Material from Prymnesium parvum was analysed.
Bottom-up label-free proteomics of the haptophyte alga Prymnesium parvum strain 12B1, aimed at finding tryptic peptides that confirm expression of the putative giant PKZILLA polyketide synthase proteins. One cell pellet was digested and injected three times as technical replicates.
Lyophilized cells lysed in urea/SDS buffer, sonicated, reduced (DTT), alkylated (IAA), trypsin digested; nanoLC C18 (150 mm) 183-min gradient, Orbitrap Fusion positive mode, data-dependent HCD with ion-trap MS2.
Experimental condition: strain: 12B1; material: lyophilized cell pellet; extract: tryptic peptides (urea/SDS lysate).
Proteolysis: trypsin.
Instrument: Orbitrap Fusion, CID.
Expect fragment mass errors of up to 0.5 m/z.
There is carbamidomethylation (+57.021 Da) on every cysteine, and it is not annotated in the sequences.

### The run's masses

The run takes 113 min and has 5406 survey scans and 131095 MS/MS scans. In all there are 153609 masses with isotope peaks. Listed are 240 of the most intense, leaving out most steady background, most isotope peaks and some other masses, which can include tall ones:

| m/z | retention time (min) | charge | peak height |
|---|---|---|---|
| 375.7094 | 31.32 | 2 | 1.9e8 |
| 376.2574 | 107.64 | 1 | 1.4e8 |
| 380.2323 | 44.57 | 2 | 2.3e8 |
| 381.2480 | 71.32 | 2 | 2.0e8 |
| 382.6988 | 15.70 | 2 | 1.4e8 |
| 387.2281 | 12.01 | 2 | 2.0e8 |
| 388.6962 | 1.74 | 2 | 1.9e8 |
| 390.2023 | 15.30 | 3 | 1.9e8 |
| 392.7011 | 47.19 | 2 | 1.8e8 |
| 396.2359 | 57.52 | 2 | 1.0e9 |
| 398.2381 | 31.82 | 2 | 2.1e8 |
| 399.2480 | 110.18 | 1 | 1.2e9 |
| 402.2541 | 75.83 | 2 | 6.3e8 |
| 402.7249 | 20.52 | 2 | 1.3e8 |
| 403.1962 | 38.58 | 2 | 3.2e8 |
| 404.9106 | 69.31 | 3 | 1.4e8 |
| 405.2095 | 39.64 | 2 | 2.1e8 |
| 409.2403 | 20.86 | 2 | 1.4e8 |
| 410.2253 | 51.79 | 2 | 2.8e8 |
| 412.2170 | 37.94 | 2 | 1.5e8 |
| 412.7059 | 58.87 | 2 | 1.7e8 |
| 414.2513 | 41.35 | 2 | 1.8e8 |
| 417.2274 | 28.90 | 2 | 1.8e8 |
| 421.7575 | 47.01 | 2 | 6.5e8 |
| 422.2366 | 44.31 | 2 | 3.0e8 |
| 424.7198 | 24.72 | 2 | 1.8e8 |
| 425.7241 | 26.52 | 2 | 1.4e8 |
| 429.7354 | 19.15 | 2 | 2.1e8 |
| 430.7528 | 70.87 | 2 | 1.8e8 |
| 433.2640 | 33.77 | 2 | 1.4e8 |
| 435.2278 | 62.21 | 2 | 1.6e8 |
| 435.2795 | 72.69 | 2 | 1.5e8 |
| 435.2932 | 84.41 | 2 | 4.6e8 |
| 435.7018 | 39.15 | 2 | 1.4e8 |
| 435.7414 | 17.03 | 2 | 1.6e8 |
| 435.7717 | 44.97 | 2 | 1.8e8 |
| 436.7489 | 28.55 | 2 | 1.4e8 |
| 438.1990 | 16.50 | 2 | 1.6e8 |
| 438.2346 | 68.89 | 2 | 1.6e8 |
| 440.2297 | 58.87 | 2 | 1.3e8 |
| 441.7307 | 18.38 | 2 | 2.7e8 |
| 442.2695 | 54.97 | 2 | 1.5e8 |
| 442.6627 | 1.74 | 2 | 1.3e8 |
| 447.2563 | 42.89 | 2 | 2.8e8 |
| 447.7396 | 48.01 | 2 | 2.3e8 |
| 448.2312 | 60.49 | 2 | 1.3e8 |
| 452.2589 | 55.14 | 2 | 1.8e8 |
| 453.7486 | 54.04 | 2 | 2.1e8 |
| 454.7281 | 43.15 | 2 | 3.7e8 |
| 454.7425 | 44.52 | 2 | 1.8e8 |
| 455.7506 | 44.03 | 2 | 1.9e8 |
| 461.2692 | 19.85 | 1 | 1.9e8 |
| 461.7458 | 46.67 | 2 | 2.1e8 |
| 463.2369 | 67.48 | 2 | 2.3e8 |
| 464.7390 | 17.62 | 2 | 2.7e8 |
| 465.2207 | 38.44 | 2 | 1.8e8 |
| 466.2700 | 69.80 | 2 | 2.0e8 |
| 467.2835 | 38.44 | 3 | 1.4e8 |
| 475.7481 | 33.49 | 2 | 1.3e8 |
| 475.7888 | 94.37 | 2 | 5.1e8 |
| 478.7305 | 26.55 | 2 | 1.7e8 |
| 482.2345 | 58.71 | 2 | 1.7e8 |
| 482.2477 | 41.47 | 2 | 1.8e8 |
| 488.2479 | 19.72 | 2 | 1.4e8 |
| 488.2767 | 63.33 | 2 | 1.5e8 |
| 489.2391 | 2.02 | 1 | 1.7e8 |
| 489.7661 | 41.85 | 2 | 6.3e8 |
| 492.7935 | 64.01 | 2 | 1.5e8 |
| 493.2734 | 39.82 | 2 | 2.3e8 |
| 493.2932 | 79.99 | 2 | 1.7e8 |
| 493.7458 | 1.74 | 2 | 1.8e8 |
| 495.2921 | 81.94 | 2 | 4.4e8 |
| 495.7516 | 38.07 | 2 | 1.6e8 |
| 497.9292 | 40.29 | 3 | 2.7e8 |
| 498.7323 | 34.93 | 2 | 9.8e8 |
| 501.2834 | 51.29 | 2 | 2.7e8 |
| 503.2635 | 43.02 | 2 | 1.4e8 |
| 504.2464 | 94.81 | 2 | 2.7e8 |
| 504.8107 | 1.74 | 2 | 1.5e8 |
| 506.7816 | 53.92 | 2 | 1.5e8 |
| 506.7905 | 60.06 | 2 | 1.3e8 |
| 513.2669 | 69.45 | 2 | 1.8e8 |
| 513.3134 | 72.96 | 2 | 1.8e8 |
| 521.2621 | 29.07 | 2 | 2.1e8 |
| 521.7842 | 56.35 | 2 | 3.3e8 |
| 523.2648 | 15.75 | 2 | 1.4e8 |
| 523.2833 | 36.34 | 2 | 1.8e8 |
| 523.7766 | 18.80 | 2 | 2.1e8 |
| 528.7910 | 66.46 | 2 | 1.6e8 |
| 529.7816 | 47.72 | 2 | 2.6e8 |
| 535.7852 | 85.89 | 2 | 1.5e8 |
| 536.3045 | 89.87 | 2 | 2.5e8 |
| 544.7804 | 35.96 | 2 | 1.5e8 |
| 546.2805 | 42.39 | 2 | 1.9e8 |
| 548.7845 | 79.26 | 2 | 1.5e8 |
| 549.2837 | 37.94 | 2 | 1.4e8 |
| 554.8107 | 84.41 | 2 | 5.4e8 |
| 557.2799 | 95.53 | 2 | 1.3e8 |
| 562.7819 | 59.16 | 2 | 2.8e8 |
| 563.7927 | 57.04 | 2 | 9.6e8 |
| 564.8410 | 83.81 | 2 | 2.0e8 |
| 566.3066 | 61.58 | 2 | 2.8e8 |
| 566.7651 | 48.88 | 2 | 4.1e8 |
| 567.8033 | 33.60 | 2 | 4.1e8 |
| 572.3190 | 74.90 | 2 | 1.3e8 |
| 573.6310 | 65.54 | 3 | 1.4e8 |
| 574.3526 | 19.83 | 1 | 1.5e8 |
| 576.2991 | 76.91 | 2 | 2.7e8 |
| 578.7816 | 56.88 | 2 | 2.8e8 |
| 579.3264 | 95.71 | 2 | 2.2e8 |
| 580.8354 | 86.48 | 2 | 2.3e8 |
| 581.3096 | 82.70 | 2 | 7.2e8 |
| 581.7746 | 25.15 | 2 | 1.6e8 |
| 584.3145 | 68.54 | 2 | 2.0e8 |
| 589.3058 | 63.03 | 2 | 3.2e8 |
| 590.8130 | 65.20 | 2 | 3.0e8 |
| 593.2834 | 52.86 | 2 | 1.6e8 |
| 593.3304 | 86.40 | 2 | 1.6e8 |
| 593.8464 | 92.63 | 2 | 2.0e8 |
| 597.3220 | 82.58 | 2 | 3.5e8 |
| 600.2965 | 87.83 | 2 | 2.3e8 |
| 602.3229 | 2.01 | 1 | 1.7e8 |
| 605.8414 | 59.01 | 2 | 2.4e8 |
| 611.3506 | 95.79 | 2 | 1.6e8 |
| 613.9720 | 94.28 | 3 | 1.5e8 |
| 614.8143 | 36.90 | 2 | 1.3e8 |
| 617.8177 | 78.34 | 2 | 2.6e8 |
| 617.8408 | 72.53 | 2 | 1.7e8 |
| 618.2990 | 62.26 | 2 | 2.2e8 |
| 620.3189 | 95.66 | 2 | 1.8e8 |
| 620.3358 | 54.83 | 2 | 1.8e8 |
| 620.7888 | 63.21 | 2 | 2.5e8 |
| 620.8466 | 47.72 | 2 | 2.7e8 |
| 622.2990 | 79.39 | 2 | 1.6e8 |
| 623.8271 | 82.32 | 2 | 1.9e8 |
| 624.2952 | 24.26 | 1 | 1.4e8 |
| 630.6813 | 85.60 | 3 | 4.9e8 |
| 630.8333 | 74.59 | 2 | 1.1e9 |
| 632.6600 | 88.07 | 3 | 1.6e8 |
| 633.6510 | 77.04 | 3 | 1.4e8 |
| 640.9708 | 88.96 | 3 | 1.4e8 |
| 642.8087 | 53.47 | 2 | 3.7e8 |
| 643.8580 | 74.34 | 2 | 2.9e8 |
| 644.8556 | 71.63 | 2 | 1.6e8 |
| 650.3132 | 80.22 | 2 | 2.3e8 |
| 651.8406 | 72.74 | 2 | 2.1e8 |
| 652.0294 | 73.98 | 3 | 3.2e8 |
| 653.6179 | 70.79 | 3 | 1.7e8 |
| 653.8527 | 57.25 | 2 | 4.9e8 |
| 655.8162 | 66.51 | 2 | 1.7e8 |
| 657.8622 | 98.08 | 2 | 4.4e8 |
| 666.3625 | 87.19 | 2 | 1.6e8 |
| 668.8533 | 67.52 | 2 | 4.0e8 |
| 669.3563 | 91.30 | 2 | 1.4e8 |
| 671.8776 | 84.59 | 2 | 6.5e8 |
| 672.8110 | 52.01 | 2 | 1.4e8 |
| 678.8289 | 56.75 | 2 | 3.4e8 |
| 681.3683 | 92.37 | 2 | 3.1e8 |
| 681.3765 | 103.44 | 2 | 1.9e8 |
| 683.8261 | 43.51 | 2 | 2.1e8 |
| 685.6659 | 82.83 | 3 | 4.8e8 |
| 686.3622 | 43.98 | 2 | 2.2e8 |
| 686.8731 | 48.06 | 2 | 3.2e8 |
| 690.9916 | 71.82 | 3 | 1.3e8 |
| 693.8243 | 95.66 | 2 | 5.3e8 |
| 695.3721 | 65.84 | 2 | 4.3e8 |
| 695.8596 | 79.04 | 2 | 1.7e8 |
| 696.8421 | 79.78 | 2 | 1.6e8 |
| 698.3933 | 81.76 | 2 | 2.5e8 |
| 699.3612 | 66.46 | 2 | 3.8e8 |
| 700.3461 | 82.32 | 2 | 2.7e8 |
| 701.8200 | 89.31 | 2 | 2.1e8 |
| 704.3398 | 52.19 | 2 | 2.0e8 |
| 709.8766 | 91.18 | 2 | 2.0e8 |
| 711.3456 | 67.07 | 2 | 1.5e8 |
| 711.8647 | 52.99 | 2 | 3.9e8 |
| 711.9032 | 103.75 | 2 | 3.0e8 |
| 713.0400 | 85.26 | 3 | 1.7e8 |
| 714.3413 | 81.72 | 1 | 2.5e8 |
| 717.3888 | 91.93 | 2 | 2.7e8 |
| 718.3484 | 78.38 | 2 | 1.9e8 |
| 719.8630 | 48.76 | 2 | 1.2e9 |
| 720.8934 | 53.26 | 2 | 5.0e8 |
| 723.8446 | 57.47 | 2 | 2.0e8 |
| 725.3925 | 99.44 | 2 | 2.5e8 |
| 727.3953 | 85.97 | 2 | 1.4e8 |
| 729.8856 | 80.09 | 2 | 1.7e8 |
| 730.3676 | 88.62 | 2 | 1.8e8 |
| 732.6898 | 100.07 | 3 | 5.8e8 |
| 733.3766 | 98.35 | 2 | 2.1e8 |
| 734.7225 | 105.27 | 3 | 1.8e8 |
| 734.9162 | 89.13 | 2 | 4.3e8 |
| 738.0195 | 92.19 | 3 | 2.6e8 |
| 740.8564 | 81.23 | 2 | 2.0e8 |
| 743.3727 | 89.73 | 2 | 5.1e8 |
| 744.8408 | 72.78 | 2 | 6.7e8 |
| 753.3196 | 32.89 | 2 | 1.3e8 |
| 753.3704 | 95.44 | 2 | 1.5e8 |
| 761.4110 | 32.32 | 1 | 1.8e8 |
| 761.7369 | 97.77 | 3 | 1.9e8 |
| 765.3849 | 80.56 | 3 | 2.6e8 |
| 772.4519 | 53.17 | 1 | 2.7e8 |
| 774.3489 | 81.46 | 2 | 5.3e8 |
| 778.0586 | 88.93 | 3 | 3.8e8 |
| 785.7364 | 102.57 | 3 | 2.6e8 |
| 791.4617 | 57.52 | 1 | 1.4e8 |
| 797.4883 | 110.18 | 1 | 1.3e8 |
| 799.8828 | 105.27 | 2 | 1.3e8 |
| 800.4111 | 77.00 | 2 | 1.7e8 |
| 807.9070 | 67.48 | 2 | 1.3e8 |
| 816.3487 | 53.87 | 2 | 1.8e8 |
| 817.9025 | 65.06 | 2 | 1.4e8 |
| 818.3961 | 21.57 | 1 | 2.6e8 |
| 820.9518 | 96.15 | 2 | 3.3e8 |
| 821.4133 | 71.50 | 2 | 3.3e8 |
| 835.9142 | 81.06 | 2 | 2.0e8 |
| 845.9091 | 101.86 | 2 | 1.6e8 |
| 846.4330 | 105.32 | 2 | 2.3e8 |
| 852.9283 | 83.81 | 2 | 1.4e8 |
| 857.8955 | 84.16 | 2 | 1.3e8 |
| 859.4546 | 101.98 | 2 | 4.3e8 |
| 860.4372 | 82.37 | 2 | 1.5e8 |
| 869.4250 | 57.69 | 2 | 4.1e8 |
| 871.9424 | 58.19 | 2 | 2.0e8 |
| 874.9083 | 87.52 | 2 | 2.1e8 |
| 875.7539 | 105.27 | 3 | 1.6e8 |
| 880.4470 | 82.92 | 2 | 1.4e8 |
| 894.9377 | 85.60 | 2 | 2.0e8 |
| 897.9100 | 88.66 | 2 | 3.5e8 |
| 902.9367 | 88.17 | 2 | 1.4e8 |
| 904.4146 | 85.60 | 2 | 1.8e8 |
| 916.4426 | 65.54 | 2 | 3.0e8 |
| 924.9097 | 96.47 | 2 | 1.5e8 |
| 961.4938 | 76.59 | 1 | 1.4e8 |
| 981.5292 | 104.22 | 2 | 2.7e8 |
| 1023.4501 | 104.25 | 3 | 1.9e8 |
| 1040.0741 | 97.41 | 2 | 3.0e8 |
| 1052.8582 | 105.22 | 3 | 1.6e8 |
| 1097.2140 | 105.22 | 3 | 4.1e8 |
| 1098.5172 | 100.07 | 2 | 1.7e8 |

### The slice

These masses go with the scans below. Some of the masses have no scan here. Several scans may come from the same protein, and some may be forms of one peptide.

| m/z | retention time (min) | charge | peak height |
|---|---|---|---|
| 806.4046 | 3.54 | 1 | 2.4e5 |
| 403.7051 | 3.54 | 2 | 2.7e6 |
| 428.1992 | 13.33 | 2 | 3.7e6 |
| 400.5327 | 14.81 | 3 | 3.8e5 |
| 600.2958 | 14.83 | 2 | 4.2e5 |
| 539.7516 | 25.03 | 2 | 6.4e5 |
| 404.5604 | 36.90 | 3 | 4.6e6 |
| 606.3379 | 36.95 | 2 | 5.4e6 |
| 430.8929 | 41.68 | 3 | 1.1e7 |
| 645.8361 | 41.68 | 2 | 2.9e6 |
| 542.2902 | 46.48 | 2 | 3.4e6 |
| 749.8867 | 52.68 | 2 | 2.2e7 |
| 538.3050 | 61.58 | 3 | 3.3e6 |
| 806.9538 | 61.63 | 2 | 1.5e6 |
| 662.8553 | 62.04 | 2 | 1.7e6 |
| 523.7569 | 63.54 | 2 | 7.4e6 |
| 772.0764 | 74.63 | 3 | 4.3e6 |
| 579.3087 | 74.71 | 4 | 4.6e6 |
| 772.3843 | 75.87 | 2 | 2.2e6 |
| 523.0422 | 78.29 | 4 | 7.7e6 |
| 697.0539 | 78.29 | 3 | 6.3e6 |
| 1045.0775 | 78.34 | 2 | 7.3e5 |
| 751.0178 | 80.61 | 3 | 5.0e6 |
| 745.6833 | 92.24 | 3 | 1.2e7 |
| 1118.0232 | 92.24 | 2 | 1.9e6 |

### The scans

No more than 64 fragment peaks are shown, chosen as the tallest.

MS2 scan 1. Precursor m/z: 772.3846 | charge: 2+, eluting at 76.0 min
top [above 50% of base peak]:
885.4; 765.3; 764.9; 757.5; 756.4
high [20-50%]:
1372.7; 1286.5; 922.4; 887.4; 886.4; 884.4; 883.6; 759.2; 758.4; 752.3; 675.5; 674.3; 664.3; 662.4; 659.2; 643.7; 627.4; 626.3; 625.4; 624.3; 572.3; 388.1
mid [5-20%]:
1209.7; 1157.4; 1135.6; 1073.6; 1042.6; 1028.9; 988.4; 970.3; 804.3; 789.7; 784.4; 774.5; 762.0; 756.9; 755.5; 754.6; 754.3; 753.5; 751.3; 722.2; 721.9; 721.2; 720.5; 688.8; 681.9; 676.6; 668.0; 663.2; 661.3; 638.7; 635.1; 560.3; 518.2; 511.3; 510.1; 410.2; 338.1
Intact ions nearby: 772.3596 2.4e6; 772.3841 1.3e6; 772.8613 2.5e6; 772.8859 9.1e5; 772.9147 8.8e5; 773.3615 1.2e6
Best candidate: unidentified

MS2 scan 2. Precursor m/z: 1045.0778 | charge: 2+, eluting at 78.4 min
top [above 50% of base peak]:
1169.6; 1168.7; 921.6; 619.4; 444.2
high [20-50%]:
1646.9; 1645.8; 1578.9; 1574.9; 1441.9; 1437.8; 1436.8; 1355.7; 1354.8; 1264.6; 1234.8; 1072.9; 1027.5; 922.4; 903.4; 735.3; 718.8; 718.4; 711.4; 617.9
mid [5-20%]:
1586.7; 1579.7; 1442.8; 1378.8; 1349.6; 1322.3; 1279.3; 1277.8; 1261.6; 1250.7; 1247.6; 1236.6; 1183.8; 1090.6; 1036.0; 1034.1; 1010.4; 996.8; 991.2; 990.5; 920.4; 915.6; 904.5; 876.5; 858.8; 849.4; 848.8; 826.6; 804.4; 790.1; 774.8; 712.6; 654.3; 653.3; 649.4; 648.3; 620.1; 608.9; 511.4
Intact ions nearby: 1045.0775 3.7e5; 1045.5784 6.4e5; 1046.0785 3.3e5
Best candidate: IFLHHSSVPFVNPVAPVTK [99%]
Protein: Uncharacterized protein (AB1Y20_018236, A0AB34JP17)
Marked peaks:
- y4, 444.2
- b4, 511.4
- b5, 648.3
- y7, 711.4
- b6, 735.3
- y15 2+, 790.1
- b7-H2O, 804.4
- y16 2+, 858.8
- b8-H2O, 903.4
- b8-H2O iso1, 904.5
- b8, 921.6
- b8 iso1, 922.4
- p-H2O 2+, 1036.0
- y11, 1168.7
- y11 iso1, 1169.6
- y12-NH3, 1250.7
- b11, 1264.6
- y13, 1354.8
- y13 iso1, 1355.7
- b12, 1378.8
- y14, 1441.9
- y14 iso1, 1442.8
- b14, 1574.9
- y15, 1578.9
- b15, 1645.8
- b15 iso1, 1646.9

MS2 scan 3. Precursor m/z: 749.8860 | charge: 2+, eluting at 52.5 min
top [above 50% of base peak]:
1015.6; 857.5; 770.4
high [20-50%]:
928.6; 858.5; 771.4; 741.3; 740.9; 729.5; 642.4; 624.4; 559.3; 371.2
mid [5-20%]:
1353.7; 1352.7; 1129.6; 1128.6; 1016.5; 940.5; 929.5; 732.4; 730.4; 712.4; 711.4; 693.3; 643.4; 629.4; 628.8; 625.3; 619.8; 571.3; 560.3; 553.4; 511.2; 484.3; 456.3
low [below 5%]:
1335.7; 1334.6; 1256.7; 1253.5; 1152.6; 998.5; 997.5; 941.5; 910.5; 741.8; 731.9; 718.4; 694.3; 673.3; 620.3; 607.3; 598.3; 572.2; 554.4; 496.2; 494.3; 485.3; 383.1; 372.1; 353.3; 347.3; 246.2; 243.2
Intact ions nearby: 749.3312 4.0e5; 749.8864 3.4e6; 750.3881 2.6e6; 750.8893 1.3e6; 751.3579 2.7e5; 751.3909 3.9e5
Best candidate: LEQLSASPNPDTVK [99%]
Protein: Uncharacterized protein (AB1Y20_001520, A0AB34KDY1)
Marked peaks:
- b2, 243.2
- y2, 246.2
- y3, 347.3
- b3-H2O, 353.3
- b3, 371.2
- b3 iso1, 372.1
- a4, 456.3
- b4, 484.3
- b4 iso1, 485.3
- b5-H2O, 553.4
- y5, 559.3
- y5 iso1, 560.3
- b5, 571.3
- b5 iso1, 572.2
- b6-H2O, 624.4
- y12 2+, 628.8
- b6, 642.4
- b6 iso1, 643.4
- y6, 673.3
- y13 2+, 693.3
- b7-H2O, 711.4
- b7, 729.5
- b7 iso1, 730.4
- p-H2O 2+, 740.9
- y7, 770.4
- y7 iso1, 771.4
- y8, 857.5
- y8 iso1, 858.5
- y9-H2O, 910.5
- y9, 928.6
- y9 iso1, 929.5
- b9, 940.5
- b9 iso1, 941.5
- y10-H2O, 997.5
- y10, 1015.6
- y10 iso1, 1016.5
- y11, 1128.6
- y11 iso1, 1129.6
- b11, 1152.6
- b12, 1253.5
- y12, 1256.7
- b13-H2O, 1334.6
- b13-NH3, 1335.7
- b13, 1352.7
- b13 iso1, 1353.7

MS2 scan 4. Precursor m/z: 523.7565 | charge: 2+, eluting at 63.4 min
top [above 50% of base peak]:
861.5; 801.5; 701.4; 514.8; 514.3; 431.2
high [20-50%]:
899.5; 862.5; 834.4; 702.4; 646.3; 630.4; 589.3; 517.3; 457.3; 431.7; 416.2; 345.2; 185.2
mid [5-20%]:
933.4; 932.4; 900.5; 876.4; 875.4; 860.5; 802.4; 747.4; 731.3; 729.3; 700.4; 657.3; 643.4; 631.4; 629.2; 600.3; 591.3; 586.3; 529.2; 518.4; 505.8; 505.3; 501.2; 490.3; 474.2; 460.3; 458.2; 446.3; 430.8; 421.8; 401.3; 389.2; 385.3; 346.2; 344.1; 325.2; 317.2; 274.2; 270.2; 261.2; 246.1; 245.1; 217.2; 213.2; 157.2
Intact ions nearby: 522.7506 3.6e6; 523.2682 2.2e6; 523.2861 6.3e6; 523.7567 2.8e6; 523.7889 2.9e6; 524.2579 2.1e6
Best candidate: VLGMGPMDAR [99%]
Protein: Uncharacterized protein (AB1Y20_001520, A0AB34KDY1)
Marked peaks:
- y1-H2O, 157.2
- a2, 185.2
- b2, 213.2
- y2, 246.1
- b3, 270.2
- y7 2+, 389.2
- b4, 401.3
- y4-H2O or y9 2+, 474.2
- p-H2O 2+, 514.3
- y5, 589.3
- y6, 646.3
- b8, 801.5
- b8 iso1, 802.4
- y8, 834.4

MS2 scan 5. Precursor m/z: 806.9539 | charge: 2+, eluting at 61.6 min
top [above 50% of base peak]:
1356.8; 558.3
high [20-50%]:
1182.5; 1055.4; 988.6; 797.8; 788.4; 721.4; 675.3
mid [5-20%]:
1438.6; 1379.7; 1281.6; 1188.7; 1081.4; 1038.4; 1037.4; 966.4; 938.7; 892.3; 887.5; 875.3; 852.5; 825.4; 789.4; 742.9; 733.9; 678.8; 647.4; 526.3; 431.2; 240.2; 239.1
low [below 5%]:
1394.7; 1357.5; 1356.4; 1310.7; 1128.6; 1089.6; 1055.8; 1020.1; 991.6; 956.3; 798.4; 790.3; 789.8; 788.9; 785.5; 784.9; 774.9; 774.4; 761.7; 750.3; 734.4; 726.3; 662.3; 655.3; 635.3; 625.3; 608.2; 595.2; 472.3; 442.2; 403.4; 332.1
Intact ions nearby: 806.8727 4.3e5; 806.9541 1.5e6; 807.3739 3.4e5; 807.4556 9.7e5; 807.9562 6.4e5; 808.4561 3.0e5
Best candidate: KQPATVTVIPSGMVGK [99%]
Protein: Uncharacterized protein (AB1Y20_018236, A0AB34JP17)
Marked peaks:
- b2-H2O, 239.1
- b5, 526.3
- b6, 625.3
- y7, 675.3
- b15 2+ or y15-H2O 2+, 733.9
- y15 2+, 742.9
- y8, 788.4
- p-H2O 2+, 797.8
- b8, 825.4
- y9, 887.5
- b9, 938.7
- y10, 988.6
- y12, 1188.7
- b13, 1310.7
- y14, 1356.8

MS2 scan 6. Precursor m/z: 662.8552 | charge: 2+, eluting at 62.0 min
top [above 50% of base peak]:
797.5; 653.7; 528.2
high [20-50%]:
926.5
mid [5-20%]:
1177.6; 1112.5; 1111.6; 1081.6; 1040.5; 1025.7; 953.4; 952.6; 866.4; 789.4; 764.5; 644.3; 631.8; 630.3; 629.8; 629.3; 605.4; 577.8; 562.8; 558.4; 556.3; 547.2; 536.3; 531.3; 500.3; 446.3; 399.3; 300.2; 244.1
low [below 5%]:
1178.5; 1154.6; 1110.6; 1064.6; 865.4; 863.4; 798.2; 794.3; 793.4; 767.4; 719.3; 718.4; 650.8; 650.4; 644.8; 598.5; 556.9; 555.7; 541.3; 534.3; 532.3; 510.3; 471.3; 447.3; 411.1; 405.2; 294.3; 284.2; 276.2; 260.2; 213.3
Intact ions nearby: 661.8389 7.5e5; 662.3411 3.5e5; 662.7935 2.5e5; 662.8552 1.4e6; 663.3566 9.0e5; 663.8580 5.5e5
Best candidate: GIEVEPAASGGLPK [99%]
Protein: Uncharacterized protein (AB1Y20_002451, A0AB34JBQ4)
Marked peaks:
- y2, 244.1
- b3, 300.2
- b4, 399.3
- y5, 471.3
- a5, 500.3
- b5-H2O, 510.3
- b5, 528.2
- y6-NH3, 541.3
- y6, 558.4
- y12 2+, 577.8
- p-H2O 2+, 653.7
- b8, 767.4
- y9, 797.5
- y10, 926.5
- y11, 1025.7
- b12, 1081.6
- y12, 1154.6

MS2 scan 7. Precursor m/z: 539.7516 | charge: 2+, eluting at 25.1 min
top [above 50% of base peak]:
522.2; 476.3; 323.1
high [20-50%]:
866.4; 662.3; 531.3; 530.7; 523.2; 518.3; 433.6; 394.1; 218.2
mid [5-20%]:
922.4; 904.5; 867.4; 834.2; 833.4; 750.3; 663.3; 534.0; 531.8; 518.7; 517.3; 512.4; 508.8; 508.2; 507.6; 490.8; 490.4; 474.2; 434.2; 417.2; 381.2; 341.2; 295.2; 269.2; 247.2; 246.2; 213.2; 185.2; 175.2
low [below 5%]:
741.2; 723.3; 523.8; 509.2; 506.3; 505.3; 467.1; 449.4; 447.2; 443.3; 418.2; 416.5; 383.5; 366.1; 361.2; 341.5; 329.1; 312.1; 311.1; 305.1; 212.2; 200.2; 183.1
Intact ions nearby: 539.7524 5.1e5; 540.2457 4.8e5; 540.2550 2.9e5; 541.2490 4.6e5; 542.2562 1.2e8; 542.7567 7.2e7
Against scan 4, this peptide measures about 31.99 Da heavier. The peaks in common include scan 4's b2 and y2. Moved by the same mass: that scan's b8 to 833.4, y8 to 866.4.
Best candidate: VLGM[Oxidation]GPM[Oxidation]DAR [99%]
Protein: Uncharacterized protein (AB1Y20_001520, A0AB34KDY1)
Marked peaks:
- y1, 175.2
- a2, 185.2
- b2, 213.2
- y2, 246.2
- y3, 361.2
- b4, 417.2
- b4 iso1, 418.2
- y8 2+, 433.6
- b5, 474.2
- y4, 508.2
- p-H2O 2+, 530.7
- y6, 662.3
- y6 iso1, 663.3
- b8, 833.4
- b8 iso1, 834.2
- y8, 866.4
- y8 iso1, 867.4
- b9, 904.5

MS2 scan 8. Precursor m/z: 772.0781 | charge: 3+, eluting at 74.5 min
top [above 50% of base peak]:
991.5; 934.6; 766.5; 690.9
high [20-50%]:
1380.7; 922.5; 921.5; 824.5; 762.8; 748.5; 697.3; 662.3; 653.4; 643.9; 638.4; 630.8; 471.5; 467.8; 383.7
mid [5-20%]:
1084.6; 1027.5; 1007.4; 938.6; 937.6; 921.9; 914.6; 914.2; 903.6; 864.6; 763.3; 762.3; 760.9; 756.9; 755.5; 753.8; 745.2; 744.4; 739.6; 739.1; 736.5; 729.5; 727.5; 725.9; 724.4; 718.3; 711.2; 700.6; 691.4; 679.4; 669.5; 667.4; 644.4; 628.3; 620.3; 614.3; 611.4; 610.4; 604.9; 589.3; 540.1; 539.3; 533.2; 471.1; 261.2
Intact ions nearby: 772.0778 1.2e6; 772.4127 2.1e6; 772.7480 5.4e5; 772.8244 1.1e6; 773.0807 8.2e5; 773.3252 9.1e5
Best candidate: IFLHHSSVPFSAGPAPPTPIGGK [90%]
Protein: Uncharacterized protein (AB1Y20_018236, A0AB34JP17)
Marked peaks:
- y3 or b2, 261.2
- y10 2+, 467.8
- b12-H2O 2+, 653.4
- b12 2+, 662.3
- y7, 669.5
- b13 2+, 690.9
- y15 2+, 697.3
- b14 2+, 739.6
- y8-H2O, 748.5
- y8, 766.5
- b8-H2O, 903.6
- b8, 921.5
- y10, 934.6
- y11, 991.5
- y21 2+ or b20 2+, 1027.5
- b22 2+, 1084.6
- b13, 1380.7

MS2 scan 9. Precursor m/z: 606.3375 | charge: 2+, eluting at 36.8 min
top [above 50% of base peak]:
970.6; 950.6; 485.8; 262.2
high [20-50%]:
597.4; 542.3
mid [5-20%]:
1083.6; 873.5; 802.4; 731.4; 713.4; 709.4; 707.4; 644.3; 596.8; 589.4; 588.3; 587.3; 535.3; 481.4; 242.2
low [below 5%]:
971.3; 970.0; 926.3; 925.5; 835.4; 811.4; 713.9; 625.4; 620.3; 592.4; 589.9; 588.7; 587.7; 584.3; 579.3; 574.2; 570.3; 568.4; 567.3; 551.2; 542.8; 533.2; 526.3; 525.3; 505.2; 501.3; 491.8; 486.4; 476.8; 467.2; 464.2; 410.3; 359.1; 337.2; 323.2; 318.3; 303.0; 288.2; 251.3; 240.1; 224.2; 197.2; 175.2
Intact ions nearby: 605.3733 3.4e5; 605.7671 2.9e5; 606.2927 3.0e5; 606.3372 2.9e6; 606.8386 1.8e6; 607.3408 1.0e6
Best candidate: KLPAASGPLDSR [99%]
Protein: Uncharacterized protein (AB1Y20_001520, A0AB34KDY1)
Marked peaks:
- y1, 175.2
- b2-H2O, 224.2
- b2, 242.2
- y2, 262.2
- b4, 410.3
- b5, 481.4
- y10 2+, 485.8
- y11 2+, 542.3
- b6, 568.4
- y5-NH3, 570.3
- y5, 587.3
- p-H2O 2+, 597.4
- b7, 625.4
- y6, 644.3
- y7-H2O, 713.4
- y7, 731.4
- y8, 802.4
- b9, 835.4
- y9, 873.5
- b10, 950.6
- y10, 970.6
- y11, 1083.6

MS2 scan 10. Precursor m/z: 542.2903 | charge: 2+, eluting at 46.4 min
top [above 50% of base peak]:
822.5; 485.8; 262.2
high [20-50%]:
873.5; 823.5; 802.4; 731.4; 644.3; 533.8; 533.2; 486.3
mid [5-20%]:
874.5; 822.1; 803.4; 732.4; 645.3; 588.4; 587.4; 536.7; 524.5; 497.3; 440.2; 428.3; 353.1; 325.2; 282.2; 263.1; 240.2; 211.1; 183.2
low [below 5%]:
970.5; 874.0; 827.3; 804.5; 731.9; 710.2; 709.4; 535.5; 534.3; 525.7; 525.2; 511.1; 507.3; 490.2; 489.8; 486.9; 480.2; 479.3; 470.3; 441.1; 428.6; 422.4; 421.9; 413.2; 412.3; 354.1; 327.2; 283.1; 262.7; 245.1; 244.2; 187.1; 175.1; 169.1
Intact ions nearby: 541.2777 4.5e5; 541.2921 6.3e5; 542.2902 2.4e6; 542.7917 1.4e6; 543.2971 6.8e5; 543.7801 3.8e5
Compared with scan 9, the neutral mass is about 128.09 Da lighter. Recurring here: scan 9's y2, y5, y6, y7, y8, y9, y10 and y10 2+. Shifted by that mass: that scan's b4 to 282.2 (b3 here), b5 to 353.1 (b4 here), b6 to 440.2 (b5 here), b7 to 497.3 (b6 here), b10 to 822.5 (b9 here).
Best candidate: LPAASGPLDSR [99%]
Protein: Uncharacterized protein (AB1Y20_001520, A0AB34KDY1)
Marked peaks:
- y1, 175.1
- a2, 183.2
- b2, 211.1
- y2-H2O, 244.2
- y2-NH3, 245.1
- y2, 262.2
- b3, 282.2
- a4, 325.2
- b4, 353.1
- b4 iso1, 354.1
- a5, 412.3
- b5, 440.2
- b5 iso1, 441.1
- b6-H2O, 479.3
- y10 2+, 485.8
- y4, 490.2
- b6, 497.3
- p-H2O 2+, 533.2
- y5, 587.4
- y6, 644.3
- y6 iso1, 645.3
- y7, 731.4
- y8, 802.4
- y8 iso1, 803.4
- b9, 822.5
- b9 iso1, 823.5
- y9, 873.5
- y10, 970.5

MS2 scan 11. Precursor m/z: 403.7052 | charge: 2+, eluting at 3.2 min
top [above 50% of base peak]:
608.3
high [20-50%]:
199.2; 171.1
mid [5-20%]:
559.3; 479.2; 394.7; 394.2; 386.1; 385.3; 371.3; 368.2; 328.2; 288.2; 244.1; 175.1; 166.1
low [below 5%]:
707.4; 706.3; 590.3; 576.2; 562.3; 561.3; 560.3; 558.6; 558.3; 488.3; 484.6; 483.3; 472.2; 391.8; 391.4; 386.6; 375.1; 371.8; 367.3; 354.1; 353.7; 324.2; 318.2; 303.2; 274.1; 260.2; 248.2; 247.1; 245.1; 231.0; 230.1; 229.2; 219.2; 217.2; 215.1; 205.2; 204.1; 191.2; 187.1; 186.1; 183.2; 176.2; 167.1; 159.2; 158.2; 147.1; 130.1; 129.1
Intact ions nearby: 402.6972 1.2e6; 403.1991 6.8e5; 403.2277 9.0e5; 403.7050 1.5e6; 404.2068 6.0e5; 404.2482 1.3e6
Best candidate: VVEACTK [99%]
Protein: Uncharacterized protein (AB1Y20_001520, A0AB34KDY1)
Marked peaks:
- y1-NH3, 130.1
- a2, 171.1
- b2, 199.2
- y2-H2O, 230.1
- b3, 328.2
- y6 2+, 354.1
- a4, 371.3
- p-H2O 2+, 394.7
- y4, 479.2
- b5, 559.3
- b5 iso1, 560.3
- y5, 608.3
- y6, 707.4

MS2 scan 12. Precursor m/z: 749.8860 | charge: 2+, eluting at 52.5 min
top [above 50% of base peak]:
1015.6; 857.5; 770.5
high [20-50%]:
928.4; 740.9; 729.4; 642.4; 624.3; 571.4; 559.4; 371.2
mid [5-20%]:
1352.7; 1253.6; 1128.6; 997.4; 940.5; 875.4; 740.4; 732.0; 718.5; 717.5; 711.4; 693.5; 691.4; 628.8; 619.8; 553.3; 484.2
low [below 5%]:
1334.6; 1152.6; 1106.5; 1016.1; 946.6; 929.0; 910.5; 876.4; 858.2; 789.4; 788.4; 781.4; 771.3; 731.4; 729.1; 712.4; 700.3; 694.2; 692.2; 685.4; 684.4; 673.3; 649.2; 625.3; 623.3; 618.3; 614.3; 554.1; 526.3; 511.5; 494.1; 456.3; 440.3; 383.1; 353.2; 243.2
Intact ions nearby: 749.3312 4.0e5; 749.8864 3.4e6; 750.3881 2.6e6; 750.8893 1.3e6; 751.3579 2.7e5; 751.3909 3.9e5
Same precursor as scan 3 and at about the same time. Shared peaks include that scan's y6, y7, y8, y9, y10, y11, y12 2+ and y13 2+.
Best candidate: LEQLSASPNPDTVK [99%]
Protein: Uncharacterized protein (AB1Y20_001520, A0AB34KDY1)
Marked peaks:
- b2, 243.2
- b3-H2O, 353.2
- b3, 371.2
- a4, 456.3
- b4, 484.2
- b5-H2O, 553.3
- y5, 559.4
- b5, 571.4
- y12-H2O 2+, 619.8
- b6-H2O, 624.3
- y12 2+, 628.8
- b6, 642.4
- y6, 673.3
- y13 2+, 693.5
- b7-H2O, 711.4
- b7, 729.4
- p-H2O 2+, 740.9
- y7, 770.5
- y7 iso1, 771.3
- y8, 857.5
- y9-H2O, 910.5
- y9, 928.4
- b9, 940.5
- y10-H2O, 997.4
- y10, 1015.6
- y11, 1128.6
- b11, 1152.6
- b12, 1253.6
- b13, 1352.7

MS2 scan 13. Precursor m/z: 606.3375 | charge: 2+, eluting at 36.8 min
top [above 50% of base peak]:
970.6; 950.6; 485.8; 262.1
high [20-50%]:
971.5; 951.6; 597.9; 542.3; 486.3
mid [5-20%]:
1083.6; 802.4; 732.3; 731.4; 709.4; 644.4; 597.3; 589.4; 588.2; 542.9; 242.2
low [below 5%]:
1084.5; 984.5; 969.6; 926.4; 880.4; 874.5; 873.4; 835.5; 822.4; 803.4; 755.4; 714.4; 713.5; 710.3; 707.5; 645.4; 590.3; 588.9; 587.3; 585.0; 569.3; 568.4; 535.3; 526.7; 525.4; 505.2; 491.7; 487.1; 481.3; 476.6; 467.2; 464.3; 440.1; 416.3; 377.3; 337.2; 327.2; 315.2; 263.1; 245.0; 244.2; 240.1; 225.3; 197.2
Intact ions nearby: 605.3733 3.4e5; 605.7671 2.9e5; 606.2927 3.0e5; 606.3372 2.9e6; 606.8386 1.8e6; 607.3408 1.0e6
Same precursor as scan 9 and at about the same time. Recurring here: scan 9's y6, y7, y8, y9, y10, y10 2+, y11 and y11 2+.
Best candidate: KLPAASGPLDSR [99%]
Protein: Uncharacterized protein (AB1Y20_001520, A0AB34KDY1)
Marked peaks:
- b2, 242.2
- y2-H2O, 244.2
- y2, 262.1
- y3, 377.3
- b5-NH3, 464.3
- b5, 481.3
- y10 2+, 485.8
- y11 2+, 542.3
- b6, 568.4
- y5, 587.3
- p-H2O 2+, 597.3
- y6, 644.4
- y6 iso1, 645.4
- y7-H2O, 713.5
- y7, 731.4
- y7 iso1, 732.3
- y8, 802.4
- y8 iso1, 803.4
- b9, 835.5
- y9, 873.4
- y9 iso1, 874.5
- b10, 950.6
- b10 iso1, 951.6
- y10, 970.6
- y10 iso1, 971.5
- y11, 1083.6
- y11 iso1, 1084.5

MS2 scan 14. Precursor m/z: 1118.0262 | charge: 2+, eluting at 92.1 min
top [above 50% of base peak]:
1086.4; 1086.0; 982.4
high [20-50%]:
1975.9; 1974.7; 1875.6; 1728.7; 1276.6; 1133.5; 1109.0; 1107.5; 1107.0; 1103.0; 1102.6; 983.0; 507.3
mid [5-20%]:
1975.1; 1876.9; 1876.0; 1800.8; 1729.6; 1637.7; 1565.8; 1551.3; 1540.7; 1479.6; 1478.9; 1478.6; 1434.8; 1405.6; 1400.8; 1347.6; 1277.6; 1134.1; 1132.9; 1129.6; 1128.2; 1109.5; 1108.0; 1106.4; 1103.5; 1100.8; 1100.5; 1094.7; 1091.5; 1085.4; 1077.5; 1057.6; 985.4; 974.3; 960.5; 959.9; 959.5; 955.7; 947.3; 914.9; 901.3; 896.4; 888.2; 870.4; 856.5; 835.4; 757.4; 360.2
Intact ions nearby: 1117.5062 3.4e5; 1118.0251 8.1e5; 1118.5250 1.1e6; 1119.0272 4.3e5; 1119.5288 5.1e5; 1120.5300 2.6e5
Best candidate: AAEYPFRPTGGEAMSYFVGGK [99%]
Protein: Uncharacterized protein (AB1Y20_018236, A0AB34JP17)
Marked peaks:
- y4, 360.2
- y5, 507.3
- y7, 757.4
- b7, 835.4
- y8-H2O, 870.4
- y17 2+, 901.3
- y9, 959.5
- y18 2+, 982.4
- p-H2O 2+, 1109.0
- b11-H2O, 1129.6
- b12, 1276.6
- b12 iso1, 1277.6
- b13, 1347.6
- y14, 1400.8
- b14, 1478.6
- b15, 1565.8
- b16, 1728.7
- b16 iso1, 1729.6
- y17, 1800.8
- b17, 1876.0
- b17 iso1, 1876.9
- b18, 1974.7

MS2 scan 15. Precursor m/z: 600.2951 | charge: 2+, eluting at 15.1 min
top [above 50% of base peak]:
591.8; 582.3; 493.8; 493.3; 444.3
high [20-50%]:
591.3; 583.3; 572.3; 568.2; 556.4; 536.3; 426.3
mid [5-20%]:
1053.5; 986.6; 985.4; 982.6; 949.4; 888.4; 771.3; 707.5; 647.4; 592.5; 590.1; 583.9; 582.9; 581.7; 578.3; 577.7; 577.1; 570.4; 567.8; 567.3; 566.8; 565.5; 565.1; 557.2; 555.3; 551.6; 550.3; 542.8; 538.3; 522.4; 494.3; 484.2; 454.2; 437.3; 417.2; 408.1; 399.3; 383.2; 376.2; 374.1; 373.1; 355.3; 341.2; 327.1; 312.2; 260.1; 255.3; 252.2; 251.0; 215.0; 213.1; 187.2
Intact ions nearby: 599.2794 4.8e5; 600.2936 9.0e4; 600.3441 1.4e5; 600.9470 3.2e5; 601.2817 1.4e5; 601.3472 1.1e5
Best candidate: DVPDADGKPSAK [95%]
Protein: Uncharacterized protein (AB1Y20_002451, A0AB34JBQ4)
Marked peaks:
- a2, 187.2
- b2, 215.0
- b3, 312.2
- a4, 399.3
- y10-H2O 2+, 484.2
- y10 2+, 493.3
- y11 2+, 542.8
- y6-NH3, 570.4
- p-H2O 2+, 591.8
- y9, 888.4
- b10, 982.6
- y10, 985.4
- y10 iso1, 986.6
- b11, 1053.5

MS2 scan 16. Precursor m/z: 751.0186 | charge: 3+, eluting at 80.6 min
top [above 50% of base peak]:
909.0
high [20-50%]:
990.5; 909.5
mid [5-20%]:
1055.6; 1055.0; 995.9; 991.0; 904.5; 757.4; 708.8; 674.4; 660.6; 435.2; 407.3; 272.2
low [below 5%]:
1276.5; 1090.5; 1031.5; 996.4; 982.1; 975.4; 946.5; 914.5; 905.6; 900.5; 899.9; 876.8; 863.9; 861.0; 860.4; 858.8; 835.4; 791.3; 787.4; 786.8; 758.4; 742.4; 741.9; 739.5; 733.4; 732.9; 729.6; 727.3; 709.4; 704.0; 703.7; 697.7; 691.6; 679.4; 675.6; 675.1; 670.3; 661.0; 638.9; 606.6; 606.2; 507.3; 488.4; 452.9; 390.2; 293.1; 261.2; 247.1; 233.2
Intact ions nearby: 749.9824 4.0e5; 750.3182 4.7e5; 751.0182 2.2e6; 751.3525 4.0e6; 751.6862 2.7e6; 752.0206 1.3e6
Compared with scan 14, this peptide measures about 16.00 Da heavier. The peaks in common include that scan's b7, y5 and y7. Moved by the same mass, divided by the ion's charge: scan 14's y9 to 975.4, y17 2+ to 909.0, y18 2+ to 990.5.
Best candidate: AAEYPFRPTGGEAM[Oxidation]SYFVGGK [99%]
Protein: Uncharacterized protein (AB1Y20_018236, A0AB34JP17)
Marked peaks:
- y3, 261.2
- b3, 272.2
- a4, 407.3
- b4, 435.2
- y5, 507.3
- b12 2+, 638.9
- y6, 670.3
- b13 2+, 674.4
- y14 2+, 708.8
- y7, 757.4
- y7 iso1, 758.4
- y15 2+, 786.8
- b7, 835.4
- y16 2+, 860.4
- y17-H2O 2+, 899.9
- y8, 904.5
- y8 iso1, 905.6
- y17 2+, 909.0
- b8-H2O, 914.5
- b17 2+, 946.5
- y9, 975.4
- y18 2+, 990.5
- b18 2+, 995.9
- y19 2+, 1055.0
- b10, 1090.5

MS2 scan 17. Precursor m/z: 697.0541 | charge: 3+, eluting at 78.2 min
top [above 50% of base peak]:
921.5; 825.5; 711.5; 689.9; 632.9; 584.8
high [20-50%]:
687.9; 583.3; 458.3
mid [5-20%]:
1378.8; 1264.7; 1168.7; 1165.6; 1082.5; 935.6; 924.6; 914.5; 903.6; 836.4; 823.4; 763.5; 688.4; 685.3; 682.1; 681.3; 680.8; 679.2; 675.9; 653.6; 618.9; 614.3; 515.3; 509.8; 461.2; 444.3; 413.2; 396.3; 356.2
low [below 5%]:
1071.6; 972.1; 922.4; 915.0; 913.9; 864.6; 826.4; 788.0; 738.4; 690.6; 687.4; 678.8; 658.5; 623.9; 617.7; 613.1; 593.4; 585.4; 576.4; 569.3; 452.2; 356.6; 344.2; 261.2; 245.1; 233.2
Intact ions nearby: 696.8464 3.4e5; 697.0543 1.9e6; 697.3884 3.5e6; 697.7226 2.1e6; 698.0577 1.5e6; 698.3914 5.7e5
Same neutral mass as scan 2, in a different charge state and at about the same time. The peaks in common include that scan's b11, b12, y4, y7 and y11.
Best candidate: IFLHHSSVPFVNPVAPVTK [99%]
Protein: Uncharacterized protein (AB1Y20_018236, A0AB34JP17)
Marked peaks:
- a2, 233.2
- b2, 261.2
- b3-H2O or y7 2+, 356.2
- y8 2+, 413.2
- y4, 444.3
- b8 2+, 461.2
- b9 2+, 509.8
- y5, 515.3
- b10 2+, 583.3
- y11 2+, 584.8
- y6, 614.3
- b11-H2O 2+, 623.9
- b11 2+, 632.9
- b12-NH3 2+ or b12-H2O 2+, 681.3
- b12 2+, 689.9
- y7, 711.5
- b13 2+, 738.4
- b14 2+, 788.0
- b15 2+, 823.4
- y8, 825.5
- y8 iso1, 826.4
- b8-H2O, 903.6
- b8 or b17 2+, 921.5
- y9, 924.6
- b18 2+, 972.1
- y10, 1071.6
- b10, 1165.6
- y11, 1168.7
- b11, 1264.7
- b12, 1378.8

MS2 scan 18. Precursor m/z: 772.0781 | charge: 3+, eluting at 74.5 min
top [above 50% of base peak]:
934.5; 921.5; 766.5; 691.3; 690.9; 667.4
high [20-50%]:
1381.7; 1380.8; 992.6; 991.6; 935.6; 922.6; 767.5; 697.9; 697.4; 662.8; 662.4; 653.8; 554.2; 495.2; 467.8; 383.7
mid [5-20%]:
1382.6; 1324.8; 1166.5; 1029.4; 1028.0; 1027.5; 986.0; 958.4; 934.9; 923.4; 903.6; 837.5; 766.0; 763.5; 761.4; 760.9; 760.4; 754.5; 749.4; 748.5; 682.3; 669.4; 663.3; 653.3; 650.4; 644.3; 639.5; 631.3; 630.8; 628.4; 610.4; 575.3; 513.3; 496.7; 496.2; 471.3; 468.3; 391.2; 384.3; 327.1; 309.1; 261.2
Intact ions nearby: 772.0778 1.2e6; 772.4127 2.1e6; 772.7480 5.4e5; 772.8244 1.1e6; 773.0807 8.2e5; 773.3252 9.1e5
Same precursor as scan 8 and at about the same time. Recurring here: scan 8's b13, b13 2+, y7, y8, y10, y10 2+, y11 and y15 2+.
Best candidate: IFLHHSSVPFSAGPAPPTPIGGK [90%]
Protein: Uncharacterized protein (AB1Y20_018236, A0AB34JP17)
Marked peaks:
- y8 2+, 383.7
- y10 2+, 467.8
- y5, 471.3
- y11 2+, 496.7
- y13 2+, 575.3
- b12-H2O 2+, 653.3
- b12 2+, 662.8
- y7, 669.4
- b13 2+, 691.3
- y15 2+, 697.4
- y8-H2O, 748.5
- b15-H2O 2+, 766.0
- y8, 766.5
- y8 iso1, 767.5
- y9, 837.5
- b8-H2O, 903.6
- b8, 921.5
- y10, 934.5
- y11, 991.6
- y11 iso1, 992.6
- y21 2+ or b20 2+, 1028.0
- b13, 1380.8

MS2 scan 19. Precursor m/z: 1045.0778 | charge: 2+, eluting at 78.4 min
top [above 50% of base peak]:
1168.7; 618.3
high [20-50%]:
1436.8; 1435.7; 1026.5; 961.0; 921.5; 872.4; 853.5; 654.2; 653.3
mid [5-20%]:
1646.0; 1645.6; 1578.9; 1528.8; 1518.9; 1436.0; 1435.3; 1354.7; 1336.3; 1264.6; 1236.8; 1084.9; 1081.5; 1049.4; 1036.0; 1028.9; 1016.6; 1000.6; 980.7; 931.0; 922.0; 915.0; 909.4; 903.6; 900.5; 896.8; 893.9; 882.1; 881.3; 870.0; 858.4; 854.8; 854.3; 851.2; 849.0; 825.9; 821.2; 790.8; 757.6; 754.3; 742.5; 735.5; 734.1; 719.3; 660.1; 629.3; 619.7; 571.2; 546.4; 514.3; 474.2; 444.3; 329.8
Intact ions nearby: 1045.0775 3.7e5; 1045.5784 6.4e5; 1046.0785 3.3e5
The same precursor as scan 2 and at about the same time. Shared peaks include that scan's b8, b11, b15, y4, y11, y13, y15 and y16 2+.
Best candidate: IFLHHSSVPFVNPVAPVTK [90%]
Protein: Uncharacterized protein (AB1Y20_018236, A0AB34JP17)
Marked peaks:
- y4, 444.3
- b6, 735.5
- y16 2+, 858.4
- b8-H2O, 903.6
- y17 2+, 915.0
- b8, 921.5
- b9-H2O, 1000.6
- p-H2O 2+, 1036.0
- y11, 1168.7
- b11, 1264.6
- y13, 1354.7
- y15, 1578.9
- b15, 1646.0

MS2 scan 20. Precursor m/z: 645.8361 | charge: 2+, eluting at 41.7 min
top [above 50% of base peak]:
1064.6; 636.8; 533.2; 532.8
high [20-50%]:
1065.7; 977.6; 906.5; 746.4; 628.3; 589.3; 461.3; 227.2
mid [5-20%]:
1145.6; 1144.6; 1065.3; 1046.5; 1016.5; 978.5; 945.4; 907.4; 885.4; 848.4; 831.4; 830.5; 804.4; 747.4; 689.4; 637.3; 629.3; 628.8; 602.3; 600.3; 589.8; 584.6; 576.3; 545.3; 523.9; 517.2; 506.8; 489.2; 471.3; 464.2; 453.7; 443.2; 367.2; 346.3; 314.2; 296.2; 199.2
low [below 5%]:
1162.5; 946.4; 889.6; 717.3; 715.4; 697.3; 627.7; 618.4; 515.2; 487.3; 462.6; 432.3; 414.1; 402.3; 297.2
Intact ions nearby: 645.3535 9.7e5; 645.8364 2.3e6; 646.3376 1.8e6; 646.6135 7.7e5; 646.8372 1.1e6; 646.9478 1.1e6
Best candidate: LLSACGLDDAKK [99%]
Protein: Uncharacterized protein (AB1Y20_018236, A0AB34JP17)
Marked peaks:
- a2, 199.2
- b2, 227.2
- b3-H2O, 296.2
- b3, 314.2
- y3, 346.3
- b4-H2O, 367.2
- y4-H2O, 443.2
- y8 2+, 453.7
- y4, 461.3
- y9 2+, 489.2
- a5, 517.2
- y10 2+, 532.8
- b5, 545.3
- y5, 576.3
- y11 2+, 589.3
- b6, 602.3
- p-H2O 2+, 636.8
- y6, 689.4
- b7, 715.4
- y7, 746.4
- y7 iso1, 747.4
- b8, 830.5
- y8, 906.5
- y8 iso1, 907.4
- b9, 945.4
- b9 iso1, 946.4
- y9, 977.6
- y9 iso1, 978.5
- b10, 1016.5
- y10-H2O, 1046.5
- y10, 1064.6
- b11, 1144.6

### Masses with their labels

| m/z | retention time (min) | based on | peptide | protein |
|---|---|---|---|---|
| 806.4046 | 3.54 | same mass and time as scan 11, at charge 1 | VVEACTK | Uncharacterized protein (A0AB34KDY1) |
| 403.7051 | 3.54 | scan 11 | VVEACTK | Uncharacterized protein (A0AB34KDY1) |
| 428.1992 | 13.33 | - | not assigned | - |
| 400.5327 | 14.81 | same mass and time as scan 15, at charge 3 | DVPDADGKPSAK | Uncharacterized protein (A0AB34JBQ4) |
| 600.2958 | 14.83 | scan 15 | DVPDADGKPSAK | Uncharacterized protein (A0AB34JBQ4) |
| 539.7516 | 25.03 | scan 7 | VLGM[Oxidation]GPM[Oxidation]DAR | Uncharacterized protein (A0AB34KDY1) |
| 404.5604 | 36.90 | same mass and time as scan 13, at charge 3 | KLPAASGPLDSR | Uncharacterized protein (A0AB34KDY1) |
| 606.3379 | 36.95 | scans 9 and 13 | KLPAASGPLDSR | Uncharacterized protein (A0AB34KDY1) |
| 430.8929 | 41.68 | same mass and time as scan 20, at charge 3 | LLSACGLDDAKK | Uncharacterized protein (A0AB34JP17) |
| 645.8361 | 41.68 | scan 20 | LLSACGLDDAKK | Uncharacterized protein (A0AB34JP17) |
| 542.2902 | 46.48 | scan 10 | LPAASGPLDSR | Uncharacterized protein (A0AB34KDY1) |
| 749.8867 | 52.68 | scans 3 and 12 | LEQLSASPNPDTVK | Uncharacterized protein (A0AB34KDY1) |
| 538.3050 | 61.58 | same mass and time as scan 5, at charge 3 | KQPATVTVIPSGMVGK | Uncharacterized protein (A0AB34JP17) |
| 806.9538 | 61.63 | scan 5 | KQPATVTVIPSGMVGK | Uncharacterized protein (A0AB34JP17) |
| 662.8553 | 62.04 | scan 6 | GIEVEPAASGGLPK | Uncharacterized protein (A0AB34JBQ4) |
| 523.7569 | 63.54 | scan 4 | VLGMGPMDAR | Uncharacterized protein (A0AB34KDY1) |
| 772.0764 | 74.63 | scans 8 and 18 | IFLHHSSVPFSAGPAPPTPIGGK | Uncharacterized protein (A0AB34JP17) |
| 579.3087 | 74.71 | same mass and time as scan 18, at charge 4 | IFLHHSSVPFSAGPAPPTPIGGK | Uncharacterized protein (A0AB34JP17) |
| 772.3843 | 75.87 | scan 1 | not assigned | - |
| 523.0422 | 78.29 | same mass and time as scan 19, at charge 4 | IFLHHSSVPFVNPVAPVTK | Uncharacterized protein (A0AB34JP17) |
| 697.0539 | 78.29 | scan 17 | IFLHHSSVPFVNPVAPVTK | Uncharacterized protein (A0AB34JP17) |
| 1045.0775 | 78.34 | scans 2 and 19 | IFLHHSSVPFVNPVAPVTK | Uncharacterized protein (A0AB34JP17) |
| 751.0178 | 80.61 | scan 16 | AAEYPFRPTGGEAM[Oxidation]SYFVGGK | Uncharacterized protein (A0AB34JP17) |
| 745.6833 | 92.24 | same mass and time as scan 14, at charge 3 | AAEYPFRPTGGEAMSYFVGGK | Uncharacterized protein (A0AB34JP17) |
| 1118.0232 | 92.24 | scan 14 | AAEYPFRPTGGEAMSYFVGGK | Uncharacterized protein (A0AB34JP17) |

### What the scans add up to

- Scans 2, 5, 8, 14, 16, 17, 18, 19 and 20: 5 peptides of Uncharacterized protein (AB1Y20_018236, A0AB34JP17). These scans cover residues 43-58, 75-86, 269-287, 340-360 and 432-454 of its 454 residues.
- Scans 3, 4, 7, 9, 10, 11, 12 and 13: 5 peptides of Uncharacterized protein (AB1Y20_001520, A0AB34KDY1). These scans cover residues 74-85, 107-113, 146-155 and 233-246 of its 265 residues.
- Scans 6 and 15: 2 peptides of Uncharacterized protein (AB1Y20_002451, A0AB34JBQ4). These scans cover residues 44-69 of its 264 residues.